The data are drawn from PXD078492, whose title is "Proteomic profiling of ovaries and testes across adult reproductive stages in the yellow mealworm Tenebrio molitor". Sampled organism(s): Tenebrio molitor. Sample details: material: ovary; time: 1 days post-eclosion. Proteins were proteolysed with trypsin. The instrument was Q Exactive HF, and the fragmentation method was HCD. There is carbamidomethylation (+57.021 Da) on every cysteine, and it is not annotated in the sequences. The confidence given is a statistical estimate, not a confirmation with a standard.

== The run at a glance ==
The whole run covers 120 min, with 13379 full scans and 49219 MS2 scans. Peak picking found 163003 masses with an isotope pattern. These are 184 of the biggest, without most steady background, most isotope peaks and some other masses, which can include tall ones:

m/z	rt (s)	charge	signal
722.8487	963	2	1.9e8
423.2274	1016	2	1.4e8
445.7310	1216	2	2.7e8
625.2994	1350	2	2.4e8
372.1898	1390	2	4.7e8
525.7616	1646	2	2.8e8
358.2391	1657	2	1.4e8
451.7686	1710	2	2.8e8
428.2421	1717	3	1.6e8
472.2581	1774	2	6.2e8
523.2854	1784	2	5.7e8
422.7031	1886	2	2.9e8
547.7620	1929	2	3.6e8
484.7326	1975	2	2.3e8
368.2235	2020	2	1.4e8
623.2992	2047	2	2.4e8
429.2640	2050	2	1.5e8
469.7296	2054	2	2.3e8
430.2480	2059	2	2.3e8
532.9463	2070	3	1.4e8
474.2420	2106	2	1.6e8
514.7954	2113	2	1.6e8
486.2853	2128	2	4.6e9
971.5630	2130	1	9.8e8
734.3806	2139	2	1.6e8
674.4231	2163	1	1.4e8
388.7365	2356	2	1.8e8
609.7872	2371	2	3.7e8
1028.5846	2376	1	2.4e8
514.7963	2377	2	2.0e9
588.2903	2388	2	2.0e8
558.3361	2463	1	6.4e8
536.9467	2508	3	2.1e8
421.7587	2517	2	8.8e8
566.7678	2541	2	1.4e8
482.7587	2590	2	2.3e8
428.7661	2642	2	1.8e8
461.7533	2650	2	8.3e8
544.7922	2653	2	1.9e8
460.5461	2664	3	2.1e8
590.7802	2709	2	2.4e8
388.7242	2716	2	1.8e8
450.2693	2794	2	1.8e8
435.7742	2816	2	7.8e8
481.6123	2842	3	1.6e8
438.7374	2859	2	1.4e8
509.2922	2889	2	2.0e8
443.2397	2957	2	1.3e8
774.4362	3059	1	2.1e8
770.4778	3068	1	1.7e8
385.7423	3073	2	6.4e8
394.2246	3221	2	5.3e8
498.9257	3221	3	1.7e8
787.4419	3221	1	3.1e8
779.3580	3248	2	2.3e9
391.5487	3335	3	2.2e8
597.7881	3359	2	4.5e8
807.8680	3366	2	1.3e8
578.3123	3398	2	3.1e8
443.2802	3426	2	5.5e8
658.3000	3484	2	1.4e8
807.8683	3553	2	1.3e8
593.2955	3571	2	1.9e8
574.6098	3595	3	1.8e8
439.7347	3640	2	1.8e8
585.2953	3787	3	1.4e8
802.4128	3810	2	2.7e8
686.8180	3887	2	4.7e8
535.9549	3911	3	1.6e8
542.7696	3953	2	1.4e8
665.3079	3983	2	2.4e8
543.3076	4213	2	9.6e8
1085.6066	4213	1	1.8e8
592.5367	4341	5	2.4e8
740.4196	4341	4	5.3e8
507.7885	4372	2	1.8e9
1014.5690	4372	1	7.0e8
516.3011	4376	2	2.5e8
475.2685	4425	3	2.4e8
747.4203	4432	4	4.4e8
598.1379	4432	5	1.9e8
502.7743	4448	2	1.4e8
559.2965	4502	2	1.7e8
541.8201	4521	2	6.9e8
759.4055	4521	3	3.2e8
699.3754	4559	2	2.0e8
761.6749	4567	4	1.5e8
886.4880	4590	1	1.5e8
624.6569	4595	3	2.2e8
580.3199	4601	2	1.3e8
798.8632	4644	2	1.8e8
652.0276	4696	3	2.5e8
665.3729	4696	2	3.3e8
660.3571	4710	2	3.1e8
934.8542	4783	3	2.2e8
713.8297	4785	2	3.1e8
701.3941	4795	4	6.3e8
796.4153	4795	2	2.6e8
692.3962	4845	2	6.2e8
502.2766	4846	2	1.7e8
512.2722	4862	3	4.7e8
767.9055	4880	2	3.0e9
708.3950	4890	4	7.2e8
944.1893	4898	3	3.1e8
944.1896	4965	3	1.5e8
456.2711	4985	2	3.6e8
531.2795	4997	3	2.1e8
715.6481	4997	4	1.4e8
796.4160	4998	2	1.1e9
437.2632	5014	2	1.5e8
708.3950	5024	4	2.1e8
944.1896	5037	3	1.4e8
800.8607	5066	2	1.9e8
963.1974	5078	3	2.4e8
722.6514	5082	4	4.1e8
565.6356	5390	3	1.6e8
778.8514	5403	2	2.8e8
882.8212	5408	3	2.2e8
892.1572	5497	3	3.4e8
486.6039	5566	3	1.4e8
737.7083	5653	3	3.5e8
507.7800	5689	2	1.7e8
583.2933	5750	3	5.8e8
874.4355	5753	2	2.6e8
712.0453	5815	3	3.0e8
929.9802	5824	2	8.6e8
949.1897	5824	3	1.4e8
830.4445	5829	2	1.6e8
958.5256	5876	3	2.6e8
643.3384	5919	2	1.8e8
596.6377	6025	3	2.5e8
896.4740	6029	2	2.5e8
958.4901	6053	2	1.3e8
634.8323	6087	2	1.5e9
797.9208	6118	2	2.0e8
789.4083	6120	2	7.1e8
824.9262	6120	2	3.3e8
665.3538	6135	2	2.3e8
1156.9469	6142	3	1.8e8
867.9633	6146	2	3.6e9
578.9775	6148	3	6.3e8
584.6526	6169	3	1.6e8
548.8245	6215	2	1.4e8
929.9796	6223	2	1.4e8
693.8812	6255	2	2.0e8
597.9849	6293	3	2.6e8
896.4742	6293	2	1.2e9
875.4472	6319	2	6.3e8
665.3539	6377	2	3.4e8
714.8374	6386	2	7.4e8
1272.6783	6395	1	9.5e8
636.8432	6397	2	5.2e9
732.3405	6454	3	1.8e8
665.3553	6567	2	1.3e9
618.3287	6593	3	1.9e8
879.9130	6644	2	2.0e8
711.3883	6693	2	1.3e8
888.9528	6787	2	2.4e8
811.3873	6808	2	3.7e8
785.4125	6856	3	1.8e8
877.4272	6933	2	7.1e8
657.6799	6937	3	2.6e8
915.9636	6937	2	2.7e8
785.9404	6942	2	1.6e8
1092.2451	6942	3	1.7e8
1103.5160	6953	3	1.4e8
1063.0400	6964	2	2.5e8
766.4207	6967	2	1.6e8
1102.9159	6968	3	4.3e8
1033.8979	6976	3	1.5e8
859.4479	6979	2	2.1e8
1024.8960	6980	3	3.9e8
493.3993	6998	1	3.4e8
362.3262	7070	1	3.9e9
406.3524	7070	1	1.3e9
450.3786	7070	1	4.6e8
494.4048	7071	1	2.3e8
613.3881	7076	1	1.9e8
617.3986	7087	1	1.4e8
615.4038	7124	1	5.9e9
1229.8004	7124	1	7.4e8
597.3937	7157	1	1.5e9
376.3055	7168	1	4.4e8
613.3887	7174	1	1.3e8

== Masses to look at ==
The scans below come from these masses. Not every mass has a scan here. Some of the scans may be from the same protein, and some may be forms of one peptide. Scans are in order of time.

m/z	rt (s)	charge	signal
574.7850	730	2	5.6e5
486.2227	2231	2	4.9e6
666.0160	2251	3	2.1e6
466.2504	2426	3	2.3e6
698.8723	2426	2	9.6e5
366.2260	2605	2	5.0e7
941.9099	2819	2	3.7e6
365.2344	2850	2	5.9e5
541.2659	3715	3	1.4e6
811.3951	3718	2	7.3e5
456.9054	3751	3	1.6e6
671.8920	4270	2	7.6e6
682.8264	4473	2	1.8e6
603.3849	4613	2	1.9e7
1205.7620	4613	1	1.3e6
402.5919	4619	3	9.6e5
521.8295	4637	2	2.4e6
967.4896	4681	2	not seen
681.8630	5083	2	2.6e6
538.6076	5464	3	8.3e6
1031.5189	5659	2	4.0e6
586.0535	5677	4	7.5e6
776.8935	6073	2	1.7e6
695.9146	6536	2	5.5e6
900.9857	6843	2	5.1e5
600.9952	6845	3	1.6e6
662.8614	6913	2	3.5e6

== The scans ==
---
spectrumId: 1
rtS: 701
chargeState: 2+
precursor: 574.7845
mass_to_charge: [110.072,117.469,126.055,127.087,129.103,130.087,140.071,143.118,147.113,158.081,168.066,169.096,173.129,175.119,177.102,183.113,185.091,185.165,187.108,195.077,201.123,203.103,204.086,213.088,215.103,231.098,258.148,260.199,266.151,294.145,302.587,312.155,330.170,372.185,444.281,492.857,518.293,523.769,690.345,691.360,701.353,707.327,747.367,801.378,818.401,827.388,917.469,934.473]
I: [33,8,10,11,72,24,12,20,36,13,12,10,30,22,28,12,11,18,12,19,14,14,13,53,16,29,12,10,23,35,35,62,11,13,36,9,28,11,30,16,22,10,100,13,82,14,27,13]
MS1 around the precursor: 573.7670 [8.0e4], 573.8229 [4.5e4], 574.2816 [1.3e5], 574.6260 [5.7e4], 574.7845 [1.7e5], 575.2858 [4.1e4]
Fragment matches: 147.113 (y1), 260.199 (y2), 518.293 (y5), 690.345 (y7), 747.367 (y8), 818.401 (y9), 917.469 (y10), 231.098 (b2), 330.170 (b3), 129.103 (y1-H2O), 130.087 (y1-NH3), 801.378 (y9-NH3), 213.088 (b2-H2O), 312.155 (b3-H2O), 203.103 (a2), 173.129 (int(TV-CO)), 183.113 (int(TV-H2O)), 201.123 (int(TV))
Best candidate: ETVAGGDGSNIK selected as M+1
P(correct): 0.99
Protein: Programmed cell death protein 4 (GEV33_004326, A0A8J6LEK0)

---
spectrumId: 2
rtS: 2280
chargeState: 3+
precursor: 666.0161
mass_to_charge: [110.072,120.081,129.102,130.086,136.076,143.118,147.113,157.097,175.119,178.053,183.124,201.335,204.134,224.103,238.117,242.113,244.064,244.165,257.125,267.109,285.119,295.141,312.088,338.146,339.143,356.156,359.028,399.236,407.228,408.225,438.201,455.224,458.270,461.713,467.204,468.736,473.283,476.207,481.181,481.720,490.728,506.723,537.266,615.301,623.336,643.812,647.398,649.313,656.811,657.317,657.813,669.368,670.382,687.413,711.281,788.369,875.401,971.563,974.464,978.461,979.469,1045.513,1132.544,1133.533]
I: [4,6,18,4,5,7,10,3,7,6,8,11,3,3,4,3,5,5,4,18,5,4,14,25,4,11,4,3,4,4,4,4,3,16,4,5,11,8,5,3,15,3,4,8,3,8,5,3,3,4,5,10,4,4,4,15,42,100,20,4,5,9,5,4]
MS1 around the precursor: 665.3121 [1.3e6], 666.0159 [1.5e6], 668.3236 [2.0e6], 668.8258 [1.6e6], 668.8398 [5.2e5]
Fragment matches: no assignments
Best candidate: none found

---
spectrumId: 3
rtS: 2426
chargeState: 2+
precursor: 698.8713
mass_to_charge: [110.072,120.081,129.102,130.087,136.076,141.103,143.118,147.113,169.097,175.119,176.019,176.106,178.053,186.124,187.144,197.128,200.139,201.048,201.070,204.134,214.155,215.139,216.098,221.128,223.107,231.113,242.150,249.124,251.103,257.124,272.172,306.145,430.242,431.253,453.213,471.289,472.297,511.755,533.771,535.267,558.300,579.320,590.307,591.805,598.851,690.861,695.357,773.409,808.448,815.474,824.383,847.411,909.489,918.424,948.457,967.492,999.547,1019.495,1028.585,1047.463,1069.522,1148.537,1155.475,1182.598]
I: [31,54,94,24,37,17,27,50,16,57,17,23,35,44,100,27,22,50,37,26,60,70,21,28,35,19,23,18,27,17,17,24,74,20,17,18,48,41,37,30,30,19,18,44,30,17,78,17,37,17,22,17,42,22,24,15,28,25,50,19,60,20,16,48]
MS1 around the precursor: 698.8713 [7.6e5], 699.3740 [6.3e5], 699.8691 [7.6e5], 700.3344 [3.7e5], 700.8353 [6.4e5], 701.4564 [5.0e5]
Fragment matches: 175.119 (y1), 430.242 (y4), 558.300 (y5), 695.357 (y6), 808.448 (y7), 909.489 (y8), 1069.522 (y9), 535.267 (y9^2+), 1182.598 (y10), 591.805 (y10^2+), 215.139 (b2), 967.492 (b8), 197.128 (b2-H2O), 187.144 (a2), 110.072 (imm H)
Best candidate: TIICTIHQPSAR
P(correct): 0.99
Protein: ABC transporter domain-containing protein (GEV33_008778, A0A8J6LB99)

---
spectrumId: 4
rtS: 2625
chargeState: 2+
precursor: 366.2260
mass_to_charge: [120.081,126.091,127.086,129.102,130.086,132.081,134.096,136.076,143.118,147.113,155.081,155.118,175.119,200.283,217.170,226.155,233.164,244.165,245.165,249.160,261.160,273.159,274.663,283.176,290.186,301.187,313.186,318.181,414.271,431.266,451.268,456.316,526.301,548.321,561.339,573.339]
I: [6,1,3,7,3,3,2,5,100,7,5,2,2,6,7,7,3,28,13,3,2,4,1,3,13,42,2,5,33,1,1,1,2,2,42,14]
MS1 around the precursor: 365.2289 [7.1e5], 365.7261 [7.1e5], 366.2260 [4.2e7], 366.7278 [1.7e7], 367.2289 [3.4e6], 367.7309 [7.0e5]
Fragment matches: 147.113 (y1), 573.339 (y6), 313.186 (b4), 526.301 (b6), 130.086 (y1-NH3), 129.102 (a2)
Best candidate: VGVGGRGK selected as M+2
P(correct): 0.65
Protein: Short/branched chain specific acyl-CoA dehydrogenase, mitochondrial (GEV33_002042, A0A8J6LF58), if the peptide is right

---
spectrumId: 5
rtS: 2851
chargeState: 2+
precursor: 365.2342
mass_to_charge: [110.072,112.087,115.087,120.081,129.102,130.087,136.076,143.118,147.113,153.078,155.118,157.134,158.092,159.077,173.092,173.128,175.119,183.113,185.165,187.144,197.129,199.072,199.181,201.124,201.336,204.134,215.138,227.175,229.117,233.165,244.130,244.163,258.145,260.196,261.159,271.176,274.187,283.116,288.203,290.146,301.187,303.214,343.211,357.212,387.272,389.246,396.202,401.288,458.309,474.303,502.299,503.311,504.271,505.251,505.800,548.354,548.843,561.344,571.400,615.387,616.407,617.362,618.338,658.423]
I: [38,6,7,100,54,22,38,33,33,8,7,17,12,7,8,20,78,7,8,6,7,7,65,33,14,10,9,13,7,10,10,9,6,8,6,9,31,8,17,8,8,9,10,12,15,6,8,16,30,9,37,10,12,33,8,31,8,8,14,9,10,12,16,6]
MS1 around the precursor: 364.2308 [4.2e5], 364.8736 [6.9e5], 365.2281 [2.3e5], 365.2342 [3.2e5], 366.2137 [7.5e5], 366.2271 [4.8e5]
Fragment matches: 175.119 (y1), 288.203 (y2), 401.288 (y3), 159.077 (b2), 158.092 (y1-NH3), 271.176 (y2-NH3), 112.087 (imm R-NH3)
Best candidate: GTAVLIR
P(correct): 0.60
Close rivals: AVSAIIR (0.15)
More than one sequence is compatible with the scan.

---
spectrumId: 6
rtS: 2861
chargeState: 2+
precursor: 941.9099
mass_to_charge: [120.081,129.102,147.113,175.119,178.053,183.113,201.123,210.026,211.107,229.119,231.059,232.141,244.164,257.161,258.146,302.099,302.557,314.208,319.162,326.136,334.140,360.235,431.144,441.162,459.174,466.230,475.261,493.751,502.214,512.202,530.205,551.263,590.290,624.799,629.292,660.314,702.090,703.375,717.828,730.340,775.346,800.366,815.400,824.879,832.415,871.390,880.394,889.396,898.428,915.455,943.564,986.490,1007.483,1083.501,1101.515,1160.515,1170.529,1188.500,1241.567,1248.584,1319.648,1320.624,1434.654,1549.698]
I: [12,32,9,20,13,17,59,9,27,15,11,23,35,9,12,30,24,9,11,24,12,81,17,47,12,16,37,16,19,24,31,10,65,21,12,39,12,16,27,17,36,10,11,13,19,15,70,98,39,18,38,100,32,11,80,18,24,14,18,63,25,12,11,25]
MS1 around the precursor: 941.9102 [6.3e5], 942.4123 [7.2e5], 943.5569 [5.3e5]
Fragment matches: no assignments
Best candidate: unknown

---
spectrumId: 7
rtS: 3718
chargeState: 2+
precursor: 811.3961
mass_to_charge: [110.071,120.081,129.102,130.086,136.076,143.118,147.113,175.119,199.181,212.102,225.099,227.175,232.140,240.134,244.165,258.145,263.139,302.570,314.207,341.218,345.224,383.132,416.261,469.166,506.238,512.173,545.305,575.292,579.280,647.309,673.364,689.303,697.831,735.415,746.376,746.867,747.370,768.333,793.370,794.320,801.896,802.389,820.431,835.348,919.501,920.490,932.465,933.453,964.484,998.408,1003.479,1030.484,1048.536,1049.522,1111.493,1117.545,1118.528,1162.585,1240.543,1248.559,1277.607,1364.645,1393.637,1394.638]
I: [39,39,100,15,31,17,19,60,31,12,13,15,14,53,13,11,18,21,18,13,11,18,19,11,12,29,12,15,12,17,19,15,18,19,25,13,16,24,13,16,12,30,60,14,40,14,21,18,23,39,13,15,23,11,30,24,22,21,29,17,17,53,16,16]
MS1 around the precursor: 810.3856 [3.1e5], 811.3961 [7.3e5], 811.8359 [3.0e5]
Fragment matches: 175.119 (y1), 232.140 (y2), 345.224 (y3), 416.261 (y4), 545.305 (y5), 673.364 (y6), 820.431 (y7), 919.501 (y8), 1048.536 (y9), 1162.585 (y10), 1277.607 (y11), 1364.645 (y12), 746.867 (y13^2+), 258.145 (b2), 240.134 (b2-H2O), 802.389 (precursor-H2O^2+), 120.081 (imm F), 747.370 (y13^2+ isotope)
Best candidate: EKSDNEVFQEALGR
P(correct): 0.99
Protein: Programmed cell death protein 4 (GEV33_004326, A0A8J6LEK0)

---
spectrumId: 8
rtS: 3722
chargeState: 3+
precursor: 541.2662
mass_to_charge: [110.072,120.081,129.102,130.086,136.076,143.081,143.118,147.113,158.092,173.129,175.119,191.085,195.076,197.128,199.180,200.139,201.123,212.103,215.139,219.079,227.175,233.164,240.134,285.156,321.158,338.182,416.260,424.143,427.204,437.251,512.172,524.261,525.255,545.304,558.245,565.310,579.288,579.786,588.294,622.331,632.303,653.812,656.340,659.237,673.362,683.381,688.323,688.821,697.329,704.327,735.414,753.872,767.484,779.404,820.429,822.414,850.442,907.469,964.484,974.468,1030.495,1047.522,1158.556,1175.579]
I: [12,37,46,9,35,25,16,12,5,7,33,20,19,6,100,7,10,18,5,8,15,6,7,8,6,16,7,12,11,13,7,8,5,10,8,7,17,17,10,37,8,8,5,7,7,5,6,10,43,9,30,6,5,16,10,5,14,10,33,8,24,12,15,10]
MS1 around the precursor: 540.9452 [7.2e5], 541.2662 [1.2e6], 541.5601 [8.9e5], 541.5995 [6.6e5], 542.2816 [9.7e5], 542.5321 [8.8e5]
The same neutral mass as scan 7, in a different charge state and at about the same time. The peaks in common include that scan's y1, y4, y5, y6 and y7.
Fragment matches: 175.119 (y1), 416.260 (y4), 545.304 (y5), 673.362 (y6), 820.429 (y7), 158.092 (y1-NH3), 656.340 (y6-NH3), 240.134 (b2-H2O), 120.081 (imm F)
Best candidate: EKSDNEVFQEALGR
P(correct): 0.90
Protein: Programmed cell death protein 4 (GEV33_004326, A0A8J6LEK0)

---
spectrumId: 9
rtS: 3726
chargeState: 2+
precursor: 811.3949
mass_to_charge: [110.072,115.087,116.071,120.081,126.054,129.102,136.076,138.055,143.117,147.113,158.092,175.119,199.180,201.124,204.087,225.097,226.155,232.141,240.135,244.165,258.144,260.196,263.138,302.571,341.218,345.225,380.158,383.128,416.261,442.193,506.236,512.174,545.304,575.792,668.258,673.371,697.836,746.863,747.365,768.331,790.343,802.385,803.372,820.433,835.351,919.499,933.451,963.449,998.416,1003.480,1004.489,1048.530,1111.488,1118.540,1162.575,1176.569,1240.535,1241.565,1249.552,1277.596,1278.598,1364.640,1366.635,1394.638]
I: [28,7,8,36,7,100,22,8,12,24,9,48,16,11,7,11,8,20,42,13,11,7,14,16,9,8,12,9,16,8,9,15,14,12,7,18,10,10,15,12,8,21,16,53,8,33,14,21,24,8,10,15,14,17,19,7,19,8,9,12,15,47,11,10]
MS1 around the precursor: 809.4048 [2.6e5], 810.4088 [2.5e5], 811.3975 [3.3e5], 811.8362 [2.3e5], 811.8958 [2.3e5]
The same neutral mass as scan 8, in a different charge state and at about the same time. The peaks in common include that scan's y1, y4, y5, y6 and y7.
Fragment matches: 175.119 (y1), 232.141 (y2), 345.225 (y3), 416.261 (y4), 545.304 (y5), 673.371 (y6), 820.433 (y7), 919.499 (y8), 1048.530 (y9), 1162.575 (y10), 1277.596 (y11), 1364.640 (y12), 746.863 (y13^2+), 258.144 (b2), 158.092 (y1-NH3), 240.135 (b2-H2O), 442.193 (b4-H2O), 802.385 (precursor-H2O^2+), 120.081 (imm F), 747.365 (y13^2+ isotope), 1278.598 (y11 isotope)
Best candidate: EKSDNEVFQEALGR
P(correct): 0.99
Protein: Programmed cell death protein 4 (GEV33_004326, A0A8J6LEK0)

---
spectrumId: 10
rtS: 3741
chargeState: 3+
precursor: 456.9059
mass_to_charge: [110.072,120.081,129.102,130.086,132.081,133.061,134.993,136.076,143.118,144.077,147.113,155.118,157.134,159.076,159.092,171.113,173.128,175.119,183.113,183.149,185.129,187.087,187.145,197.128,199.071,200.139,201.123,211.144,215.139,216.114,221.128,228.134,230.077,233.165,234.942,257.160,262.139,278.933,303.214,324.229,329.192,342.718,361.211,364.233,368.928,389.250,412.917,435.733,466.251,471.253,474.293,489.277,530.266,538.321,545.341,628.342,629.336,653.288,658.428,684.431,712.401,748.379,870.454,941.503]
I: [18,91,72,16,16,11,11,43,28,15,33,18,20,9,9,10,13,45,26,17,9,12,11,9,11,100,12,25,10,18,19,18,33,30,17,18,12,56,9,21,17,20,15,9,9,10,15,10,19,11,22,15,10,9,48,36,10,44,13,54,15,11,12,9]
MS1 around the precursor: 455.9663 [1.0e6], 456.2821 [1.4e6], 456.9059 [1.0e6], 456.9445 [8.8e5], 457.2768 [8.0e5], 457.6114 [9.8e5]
Fragment matches: 175.119 (y1), 329.192 (y3), 466.251 (y4), 870.454 (y8), 435.733 (y8^2+), 941.503 (y9), 471.253 (y9^2+), 230.077 (b2), 110.072 (imm H), 120.081 (imm F)
Best candidate: DNVVASGFIHGPR
P(correct): 0.99
Protein: Programmed cell death protein 4 (GEV33_004326, A0A8J6LEK0)

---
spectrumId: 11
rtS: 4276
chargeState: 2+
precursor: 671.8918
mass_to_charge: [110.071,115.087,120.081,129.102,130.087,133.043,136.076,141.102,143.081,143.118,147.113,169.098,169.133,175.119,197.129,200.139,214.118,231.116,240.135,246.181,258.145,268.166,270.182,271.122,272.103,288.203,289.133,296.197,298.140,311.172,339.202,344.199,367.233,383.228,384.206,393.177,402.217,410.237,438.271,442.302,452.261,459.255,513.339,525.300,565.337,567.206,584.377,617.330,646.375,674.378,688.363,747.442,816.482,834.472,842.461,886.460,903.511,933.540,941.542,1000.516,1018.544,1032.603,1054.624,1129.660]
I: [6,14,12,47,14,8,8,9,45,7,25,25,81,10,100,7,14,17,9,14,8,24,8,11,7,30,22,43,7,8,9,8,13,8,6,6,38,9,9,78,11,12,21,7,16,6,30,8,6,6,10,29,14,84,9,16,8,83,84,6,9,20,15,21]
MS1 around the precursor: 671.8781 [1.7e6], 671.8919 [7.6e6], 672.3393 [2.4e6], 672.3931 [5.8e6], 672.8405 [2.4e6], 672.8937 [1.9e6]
Fragment matches: 147.113 (y1), 246.181 (y2), 442.302 (y4), 513.339 (y5), 584.377 (y6), 747.442 (y7), 834.472 (y8), 933.540 (y9), 1032.603 (y10), 1129.660 (y11), 565.337 (y11^2+), 143.081 (b2), 214.118 (b3), 311.172 (b4), 410.237 (b5), 129.102 (y1-H2O), 130.087 (y1-NH3), 115.087 (a2), 240.135 (int(AAP)), 268.166 (int(APV)), 296.197 (int(PVV)), 339.202 (int(AAPV)), 367.233 (int(APVV)), 383.228 (int(PVVS)), 393.177 (int(SYAA)), 617.330 (int(PVVSYA)), 136.076 (imm Y)
Best candidate: AAAPVVSYAAPVVK
P(correct): 0.99
Protein: Uncharacterized protein (GEV33_003131, A0A8J6HRX7)

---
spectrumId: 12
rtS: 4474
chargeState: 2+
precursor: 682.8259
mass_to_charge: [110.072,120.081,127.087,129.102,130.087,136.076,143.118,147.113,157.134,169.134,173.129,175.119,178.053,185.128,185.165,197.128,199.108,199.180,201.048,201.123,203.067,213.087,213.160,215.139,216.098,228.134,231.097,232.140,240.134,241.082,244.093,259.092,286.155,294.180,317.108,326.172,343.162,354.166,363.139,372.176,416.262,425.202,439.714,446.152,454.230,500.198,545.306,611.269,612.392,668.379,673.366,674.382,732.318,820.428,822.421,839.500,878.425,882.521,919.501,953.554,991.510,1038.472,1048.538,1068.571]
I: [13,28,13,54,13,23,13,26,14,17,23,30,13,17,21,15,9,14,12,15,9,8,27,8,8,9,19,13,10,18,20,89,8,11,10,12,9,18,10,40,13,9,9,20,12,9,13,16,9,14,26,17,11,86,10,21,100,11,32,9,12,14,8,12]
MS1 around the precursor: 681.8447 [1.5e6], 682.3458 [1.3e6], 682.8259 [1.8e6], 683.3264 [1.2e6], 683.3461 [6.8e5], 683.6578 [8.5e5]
Relative to scan 9, this peptide measures about 257.14 Da lighter. The peaks in common include scan 9's y1, y2, y4, y5, y6, y7, y8 and y9.
Fragment matches: 175.119 (y1), 232.140 (y2), 416.262 (y4), 545.306 (y5), 673.366 (y6), 820.428 (y7), 919.501 (y8), 1048.538 (y9), 203.067 (b2), 317.108 (b3), 446.152 (b4), 343.162 (int(NEV)), 120.081 (imm F)
Best candidate: SDNEVFQEALGR
P(correct): 0.99
Protein: Programmed cell death protein 4 (GEV33_004326, A0A8J6LEK0)
Probably co-isolated: EEIIPVAGEYDK (2+, m/z 681.84): 147.113 (y1), 259.092 (b2), 372.176 (b3), 425.202 (y3), 611.269 (y5), 878.425 (y8), 991.510 (y9)

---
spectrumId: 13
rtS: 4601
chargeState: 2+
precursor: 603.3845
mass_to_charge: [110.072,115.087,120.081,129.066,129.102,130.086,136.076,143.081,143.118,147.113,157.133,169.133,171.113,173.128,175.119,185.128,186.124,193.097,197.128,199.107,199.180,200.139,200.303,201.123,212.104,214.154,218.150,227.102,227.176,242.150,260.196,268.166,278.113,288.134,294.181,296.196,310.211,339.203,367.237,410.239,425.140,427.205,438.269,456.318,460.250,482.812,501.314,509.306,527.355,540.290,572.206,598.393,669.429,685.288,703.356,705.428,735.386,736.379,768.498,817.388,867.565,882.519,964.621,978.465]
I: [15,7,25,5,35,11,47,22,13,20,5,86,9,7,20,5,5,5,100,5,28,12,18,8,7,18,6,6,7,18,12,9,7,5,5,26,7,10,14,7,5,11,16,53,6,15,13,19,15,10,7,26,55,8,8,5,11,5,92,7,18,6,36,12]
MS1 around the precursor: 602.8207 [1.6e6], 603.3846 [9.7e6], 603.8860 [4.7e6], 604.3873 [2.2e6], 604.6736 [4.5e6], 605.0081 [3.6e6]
Fragment matches: 147.113 (y1), 260.196 (y2), 456.318 (y4), 527.355 (y5), 598.393 (y6), 669.429 (y7), 768.498 (y8), 867.565 (y9), 964.621 (y10), 482.812 (y10^2+), 143.081 (b2), 242.150 (b3), 339.203 (b4), 438.269 (b5), 129.102 (y1-H2O), 130.086 (y1-NH3), 115.087 (a2), 214.154 (a3), 268.166 (int(AVP)), 296.196 (int(VPV)), 310.211 (int(PVI)), 367.237 (int(AVPV)), 509.306 (int(PVVAAA))
Best candidate: AAVPVVAAAPVIK
P(correct): 0.99
Protein: Uncharacterized protein (GEV33_003131, A0A8J6HRX7)

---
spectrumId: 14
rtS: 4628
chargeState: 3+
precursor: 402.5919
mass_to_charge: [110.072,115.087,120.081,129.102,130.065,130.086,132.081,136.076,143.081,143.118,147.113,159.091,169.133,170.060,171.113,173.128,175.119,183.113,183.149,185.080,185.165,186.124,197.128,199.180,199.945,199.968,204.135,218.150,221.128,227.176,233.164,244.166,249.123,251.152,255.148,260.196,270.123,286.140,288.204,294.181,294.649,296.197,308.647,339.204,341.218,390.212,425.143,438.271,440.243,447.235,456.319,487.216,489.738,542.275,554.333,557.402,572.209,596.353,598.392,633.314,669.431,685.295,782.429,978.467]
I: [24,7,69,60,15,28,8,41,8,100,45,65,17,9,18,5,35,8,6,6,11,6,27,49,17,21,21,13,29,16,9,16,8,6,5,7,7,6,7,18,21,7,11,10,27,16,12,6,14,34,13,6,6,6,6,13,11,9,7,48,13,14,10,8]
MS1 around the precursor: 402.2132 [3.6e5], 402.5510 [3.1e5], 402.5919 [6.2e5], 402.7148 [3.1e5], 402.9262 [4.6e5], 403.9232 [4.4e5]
Same neutral mass as scan 13, at another charge and at about the same time. Shared peaks include that scan's b2, b4, b5, y1, y2, y4, y6 and y7.
Fragment matches: 147.113 (y1), 260.196 (y2), 456.319 (y4), 598.392 (y6), 669.431 (y7), 143.081 (b2), 339.204 (b4), 438.271 (b5), 129.102 (y1-H2O), 130.086 (y1-NH3), 115.087 (a2)
Best candidate: AAVPVVAAAPVIK
P(correct): 0.90
Protein: Uncharacterized protein (GEV33_003131, A0A8J6HRX7)

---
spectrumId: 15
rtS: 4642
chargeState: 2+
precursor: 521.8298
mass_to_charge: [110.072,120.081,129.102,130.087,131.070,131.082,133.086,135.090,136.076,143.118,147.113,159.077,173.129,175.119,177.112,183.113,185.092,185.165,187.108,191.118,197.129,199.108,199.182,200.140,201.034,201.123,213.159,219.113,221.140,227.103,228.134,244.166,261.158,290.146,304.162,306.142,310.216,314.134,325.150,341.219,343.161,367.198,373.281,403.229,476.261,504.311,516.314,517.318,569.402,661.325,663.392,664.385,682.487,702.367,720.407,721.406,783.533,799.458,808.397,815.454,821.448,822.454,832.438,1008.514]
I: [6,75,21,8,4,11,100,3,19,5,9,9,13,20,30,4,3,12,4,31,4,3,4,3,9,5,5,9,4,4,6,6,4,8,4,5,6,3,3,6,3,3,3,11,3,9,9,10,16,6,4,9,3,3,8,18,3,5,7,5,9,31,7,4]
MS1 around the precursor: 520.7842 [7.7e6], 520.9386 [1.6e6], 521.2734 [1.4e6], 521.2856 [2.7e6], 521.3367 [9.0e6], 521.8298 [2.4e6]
Fragment matches: 147.113 (y1), 373.281 (y3), 569.402 (y5), 682.487 (y6), 783.533 (y7), 159.077 (b2), 129.102 (y1-H2O), 130.087 (y1-NH3), 343.161 (b4-H2O), 131.082 (a2)
Best candidate: SATTIPVLLK
P(correct): 0.90
Protein: Vitellogenin domain-containing protein (GEV33_012739, A0A8J6L7Y0)

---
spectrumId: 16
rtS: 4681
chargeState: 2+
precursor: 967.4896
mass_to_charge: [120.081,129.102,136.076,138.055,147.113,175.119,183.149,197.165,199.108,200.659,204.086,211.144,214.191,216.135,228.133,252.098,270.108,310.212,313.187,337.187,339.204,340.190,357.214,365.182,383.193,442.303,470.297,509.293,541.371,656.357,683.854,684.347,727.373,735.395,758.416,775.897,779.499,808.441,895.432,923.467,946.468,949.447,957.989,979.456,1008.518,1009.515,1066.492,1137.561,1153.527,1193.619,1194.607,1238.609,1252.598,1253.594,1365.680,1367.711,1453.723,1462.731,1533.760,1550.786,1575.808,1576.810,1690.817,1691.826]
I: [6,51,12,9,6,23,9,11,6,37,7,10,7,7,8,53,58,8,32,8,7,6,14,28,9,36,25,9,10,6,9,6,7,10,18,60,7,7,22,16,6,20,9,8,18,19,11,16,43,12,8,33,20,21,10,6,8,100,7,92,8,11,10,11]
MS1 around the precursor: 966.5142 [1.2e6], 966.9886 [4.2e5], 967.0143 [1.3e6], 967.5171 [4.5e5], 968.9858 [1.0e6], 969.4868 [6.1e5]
Fragment matches: no assignments
Best candidate: none found
Some peaks fit a peptide that may have been co-isolated: KIDLPIVSSSTCQSQLR (2+, m/z 966.52): 175.119 (y1), 357.214 (b3), 470.297 (b4), 779.499 (b7), 979.456 (y8), 1066.492 (y9), 1153.527 (y10), 1252.598 (y11), 1365.680 (y12), 1462.731 (y13), 1575.808 (y14)

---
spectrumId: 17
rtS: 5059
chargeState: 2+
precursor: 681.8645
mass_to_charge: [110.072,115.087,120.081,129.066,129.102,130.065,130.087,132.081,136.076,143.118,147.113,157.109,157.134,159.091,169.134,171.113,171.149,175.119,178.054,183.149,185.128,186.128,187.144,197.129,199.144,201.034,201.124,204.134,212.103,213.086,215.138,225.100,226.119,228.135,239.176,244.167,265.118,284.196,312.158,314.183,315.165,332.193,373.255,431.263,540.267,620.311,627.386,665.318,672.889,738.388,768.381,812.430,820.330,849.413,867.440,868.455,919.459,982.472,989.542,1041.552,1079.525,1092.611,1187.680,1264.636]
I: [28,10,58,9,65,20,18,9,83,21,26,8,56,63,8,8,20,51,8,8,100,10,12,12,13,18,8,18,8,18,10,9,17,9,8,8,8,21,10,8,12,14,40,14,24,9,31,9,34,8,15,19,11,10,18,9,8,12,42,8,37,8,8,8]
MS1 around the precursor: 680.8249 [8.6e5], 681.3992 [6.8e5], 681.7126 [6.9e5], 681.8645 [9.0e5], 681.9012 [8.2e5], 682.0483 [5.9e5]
Fragment matches: 147.113 (y1), 768.381 (y6), 867.440 (y7), 982.472 (y8), 1079.525 (y9), 540.267 (y9^2+), 185.128 (b2), 284.196 (b3), 129.102 (y1-H2O), 130.087 (y1-NH3), 157.134 (a2), 312.158 (int(VPD)), 136.076 (imm Y)
Best candidate: AIVPDVSYEEIK
P(correct): 0.99
Protein: Programmed cell death protein 4 (GEV33_004326, A0A8J6LEK0)
Probably co-isolated: RLFGVSTLDVVR (2+, m/z 681.40): 175.119 (y1), 373.255 (y3), 989.542 (b9), 1092.611 (y10), 1187.680 (b11)

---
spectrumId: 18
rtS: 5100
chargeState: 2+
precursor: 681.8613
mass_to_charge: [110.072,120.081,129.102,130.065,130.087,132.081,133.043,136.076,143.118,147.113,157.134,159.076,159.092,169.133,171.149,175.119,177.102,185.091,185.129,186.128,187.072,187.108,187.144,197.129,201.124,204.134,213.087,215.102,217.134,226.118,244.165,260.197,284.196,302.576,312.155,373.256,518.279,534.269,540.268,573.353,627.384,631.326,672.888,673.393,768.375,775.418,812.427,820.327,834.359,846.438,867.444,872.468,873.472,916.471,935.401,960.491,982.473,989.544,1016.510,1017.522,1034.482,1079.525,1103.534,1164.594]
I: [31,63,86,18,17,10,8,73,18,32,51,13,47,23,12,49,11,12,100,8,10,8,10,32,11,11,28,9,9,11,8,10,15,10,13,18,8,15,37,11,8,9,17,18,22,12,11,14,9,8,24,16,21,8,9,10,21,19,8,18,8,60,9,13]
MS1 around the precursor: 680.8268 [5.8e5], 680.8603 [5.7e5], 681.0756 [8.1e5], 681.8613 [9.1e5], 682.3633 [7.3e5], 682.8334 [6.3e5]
The same precursor as scan 17. Recurring here: scan 17's b2, b3, y1, y6, y7, y8, y9 and y9^2+.
Fragment matches: 147.113 (y1), 260.197 (y2), 518.279 (y4), 768.375 (y6), 867.444 (y7), 982.473 (y8), 1079.525 (y9), 540.268 (y9^2+), 185.129 (b2), 284.196 (b3), 1103.534 (b10), 129.102 (y1-H2O), 130.087 (y1-NH3), 157.134 (a2), 312.155 (int(VPD)), 136.076 (imm Y)
Best candidate: AIVPDVSYEEIK
P(correct): 0.99
Protein: Programmed cell death protein 4 (GEV33_004326, A0A8J6LEK0)

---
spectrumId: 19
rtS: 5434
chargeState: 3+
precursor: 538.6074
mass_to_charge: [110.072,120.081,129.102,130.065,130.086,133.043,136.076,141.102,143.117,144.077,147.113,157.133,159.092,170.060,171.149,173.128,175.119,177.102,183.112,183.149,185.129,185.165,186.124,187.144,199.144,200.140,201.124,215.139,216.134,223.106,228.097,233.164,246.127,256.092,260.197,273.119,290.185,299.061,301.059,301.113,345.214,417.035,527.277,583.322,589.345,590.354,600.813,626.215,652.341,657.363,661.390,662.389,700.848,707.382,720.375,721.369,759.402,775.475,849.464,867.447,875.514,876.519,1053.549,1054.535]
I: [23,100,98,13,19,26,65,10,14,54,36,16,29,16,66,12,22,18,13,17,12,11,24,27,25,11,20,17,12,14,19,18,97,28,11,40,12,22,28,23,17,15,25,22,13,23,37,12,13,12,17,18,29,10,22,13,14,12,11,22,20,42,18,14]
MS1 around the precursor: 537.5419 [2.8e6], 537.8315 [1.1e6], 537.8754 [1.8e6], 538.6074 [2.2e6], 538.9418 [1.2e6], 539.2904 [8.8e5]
Fragment matches: no assignments
Best candidate: no peptide assigned

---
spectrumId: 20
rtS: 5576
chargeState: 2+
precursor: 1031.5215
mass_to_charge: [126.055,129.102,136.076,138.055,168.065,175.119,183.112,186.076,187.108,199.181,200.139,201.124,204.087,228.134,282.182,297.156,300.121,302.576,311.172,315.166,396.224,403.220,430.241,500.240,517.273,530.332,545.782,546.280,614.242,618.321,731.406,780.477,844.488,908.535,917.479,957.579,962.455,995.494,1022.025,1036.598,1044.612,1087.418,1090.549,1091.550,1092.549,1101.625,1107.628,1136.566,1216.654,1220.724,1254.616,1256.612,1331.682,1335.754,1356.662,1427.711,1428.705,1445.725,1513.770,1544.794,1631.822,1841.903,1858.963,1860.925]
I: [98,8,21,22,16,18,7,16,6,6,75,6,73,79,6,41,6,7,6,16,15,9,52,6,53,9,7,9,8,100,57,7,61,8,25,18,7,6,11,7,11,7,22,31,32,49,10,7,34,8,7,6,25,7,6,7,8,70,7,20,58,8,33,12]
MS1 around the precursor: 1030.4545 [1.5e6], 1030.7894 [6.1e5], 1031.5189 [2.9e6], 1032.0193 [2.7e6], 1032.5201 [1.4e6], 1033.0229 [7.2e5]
Fragment matches: no assignments
Best candidate: no confident match

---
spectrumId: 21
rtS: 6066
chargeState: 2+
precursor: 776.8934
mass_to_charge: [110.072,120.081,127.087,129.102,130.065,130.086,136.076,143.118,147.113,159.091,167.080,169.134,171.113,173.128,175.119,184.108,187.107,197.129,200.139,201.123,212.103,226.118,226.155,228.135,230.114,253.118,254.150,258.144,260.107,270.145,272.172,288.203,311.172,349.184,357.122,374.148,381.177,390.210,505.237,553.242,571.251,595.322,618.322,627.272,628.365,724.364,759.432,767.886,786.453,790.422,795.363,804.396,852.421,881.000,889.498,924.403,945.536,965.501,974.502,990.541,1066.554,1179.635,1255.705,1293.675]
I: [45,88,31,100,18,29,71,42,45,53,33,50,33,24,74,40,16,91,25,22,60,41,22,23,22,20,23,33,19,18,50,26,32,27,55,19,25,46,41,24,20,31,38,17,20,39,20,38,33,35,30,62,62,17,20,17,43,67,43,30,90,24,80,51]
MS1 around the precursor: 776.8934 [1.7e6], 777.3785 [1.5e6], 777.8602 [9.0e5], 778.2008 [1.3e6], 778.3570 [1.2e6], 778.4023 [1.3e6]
Fragment matches: 175.119 (y1), 349.184 (y3), 595.322 (y5), 724.364 (y6), 852.421 (y7), 965.501 (y8), 1066.554 (y9), 1179.635 (y10), 1293.675 (y11), 260.107 (b2), 374.148 (b3), 357.122 (b3-NH3), 571.251 (b5-NH3), 767.886 (precursor-H2O^2+), 120.081 (imm F)
Best candidate: QMNLTLQEFVSSR
P(correct): 0.99
Protein: Programmed cell death protein 4 (GEV33_004326, A0A8J6LEK0)

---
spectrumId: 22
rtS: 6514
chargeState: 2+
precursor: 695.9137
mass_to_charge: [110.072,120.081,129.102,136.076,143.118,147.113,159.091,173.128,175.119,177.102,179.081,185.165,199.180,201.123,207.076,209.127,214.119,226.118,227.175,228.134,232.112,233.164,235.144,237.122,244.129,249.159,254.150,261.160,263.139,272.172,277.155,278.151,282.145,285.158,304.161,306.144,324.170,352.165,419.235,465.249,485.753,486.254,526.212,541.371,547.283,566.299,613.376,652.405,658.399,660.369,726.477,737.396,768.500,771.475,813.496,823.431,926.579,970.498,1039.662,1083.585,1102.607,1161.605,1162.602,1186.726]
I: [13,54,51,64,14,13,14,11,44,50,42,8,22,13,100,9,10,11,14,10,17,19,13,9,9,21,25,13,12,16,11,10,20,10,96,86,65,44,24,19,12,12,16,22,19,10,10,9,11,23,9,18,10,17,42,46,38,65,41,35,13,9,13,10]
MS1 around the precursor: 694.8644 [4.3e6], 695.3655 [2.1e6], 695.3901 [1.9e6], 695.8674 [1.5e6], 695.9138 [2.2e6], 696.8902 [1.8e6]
Fragment matches: no assignments
Best candidate: unknown

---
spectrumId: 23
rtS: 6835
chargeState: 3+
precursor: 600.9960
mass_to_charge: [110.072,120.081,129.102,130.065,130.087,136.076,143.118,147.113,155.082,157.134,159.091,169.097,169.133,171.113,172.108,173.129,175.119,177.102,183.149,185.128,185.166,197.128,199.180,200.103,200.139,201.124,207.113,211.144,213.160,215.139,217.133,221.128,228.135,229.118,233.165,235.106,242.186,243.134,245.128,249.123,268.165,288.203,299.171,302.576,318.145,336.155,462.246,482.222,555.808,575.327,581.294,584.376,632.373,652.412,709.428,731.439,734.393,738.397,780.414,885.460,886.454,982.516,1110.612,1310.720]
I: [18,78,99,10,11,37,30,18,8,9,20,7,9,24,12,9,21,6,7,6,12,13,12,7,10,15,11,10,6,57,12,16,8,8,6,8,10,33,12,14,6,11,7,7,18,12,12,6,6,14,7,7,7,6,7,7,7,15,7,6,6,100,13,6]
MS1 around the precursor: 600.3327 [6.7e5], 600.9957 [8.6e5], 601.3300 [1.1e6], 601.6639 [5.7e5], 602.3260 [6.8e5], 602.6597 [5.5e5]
Fragment matches: 175.119 (y1), 462.246 (y3), 575.327 (y4), 738.397 (y5), 885.460 (y6), 982.516 (y7), 1110.612 (y8), 555.808 (y8^2+), 1310.720 (y10), 243.134 (b2), 215.139 (a2), 173.129 (int(SL-CO)), 201.124 (int(SL)), 207.113 (int(FS-CO)), 217.133 (int(PF-CO)), 221.128 (int(TF-CO)), 235.106 (int(FS)), 242.186 (int(LK)), 245.128 (int(PF)), 249.123 (int(TF)), 318.145 (int(TFS-H2O)), 336.155 (int(TFS)), 120.081 (imm F), 136.076 (imm Y), 159.091 (imm W)
Best candidate: LETFSLKPFYITWR
P(correct): 0.99
Protein: Vitellogenin domain-containing protein (GEV33_012739, A0A8J6L7Y0)

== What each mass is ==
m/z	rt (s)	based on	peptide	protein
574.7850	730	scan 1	ETVAGGDGSNIK selected as M+1	Programmed cell death protein 4 (A0A8J6LEK0)
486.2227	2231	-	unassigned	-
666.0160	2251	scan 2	unassigned	-
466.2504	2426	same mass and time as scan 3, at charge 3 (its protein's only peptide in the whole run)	TIICTIHQPSAR	ABC transporter domain-containing protein (A0A8J6LB99) (rests on one peptide)
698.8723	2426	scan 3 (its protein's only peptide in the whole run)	TIICTIHQPSAR	ABC transporter domain-containing protein (A0A8J6LB99) (rests on one peptide)
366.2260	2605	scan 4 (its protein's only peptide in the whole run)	VGVGGRGK selected as M+2 (uncertain)	Short/branched chain specific acyl-CoA dehydrogenase, mitochondrial (A0A8J6LF58), if the peptide is right (rests on one peptide)
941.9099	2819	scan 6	unassigned	-
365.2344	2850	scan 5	GTAVLIR (uncertain)	-
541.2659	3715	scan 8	EKSDNEVFQEALGR	Programmed cell death protein 4 (A0A8J6LEK0)
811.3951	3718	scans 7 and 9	EKSDNEVFQEALGR	Programmed cell death protein 4 (A0A8J6LEK0)
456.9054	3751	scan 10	DNVVASGFIHGPR	Programmed cell death protein 4 (A0A8J6LEK0)
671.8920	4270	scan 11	AAAPVVSYAAPVVK	Uncharacterized protein (A0A8J6HRX7)
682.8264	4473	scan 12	SDNEVFQEALGR	Programmed cell death protein 4 (A0A8J6LEK0)
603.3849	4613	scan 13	AAVPVVAAAPVIK	Uncharacterized protein (A0A8J6HRX7)
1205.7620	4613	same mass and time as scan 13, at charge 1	AAVPVVAAAPVIK	Uncharacterized protein (A0A8J6HRX7)
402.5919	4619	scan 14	AAVPVVAAAPVIK	Uncharacterized protein (A0A8J6HRX7)
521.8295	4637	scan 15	SATTIPVLLK	Vitellogenin domain-containing protein (A0A8J6L7Y0)
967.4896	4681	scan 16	unassigned	-
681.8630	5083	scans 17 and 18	AIVPDVSYEEIK	Programmed cell death protein 4 (A0A8J6LEK0)
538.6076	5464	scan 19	unassigned	-
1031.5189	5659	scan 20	unassigned	-
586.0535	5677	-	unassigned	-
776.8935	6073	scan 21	QMNLTLQEFVSSR	Programmed cell death protein 4 (A0A8J6LEK0)
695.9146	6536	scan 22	unassigned	-
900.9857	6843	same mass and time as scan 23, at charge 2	LETFSLKPFYITWR	Vitellogenin domain-containing protein (A0A8J6L7Y0)
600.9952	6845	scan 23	LETFSLKPFYITWR	Vitellogenin domain-containing protein (A0A8J6L7Y0)
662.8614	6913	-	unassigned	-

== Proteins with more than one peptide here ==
- Scans 1, 7, 8, 9, 10, 12, 17, 18 and 21: 6 peptides of Programmed cell death protein 4 (GEV33_004326, A0A8J6LEK0). These scans cover residues 30-41, 55-67, 128-139, 258-271 and 304-316 of its 444 residues.
- Scans 11, 13 and 14: 2 peptides of Uncharacterized protein (GEV33_003131, A0A8J6HRX7). These scans cover residues 77-103 of its 140 residues.
- Scans 15 and 23: 2 peptides of Vitellogenin domain-containing protein (GEV33_012739, A0A8J6L7Y0). These scans cover residues 110-123 and 479-488 of its 881 residues.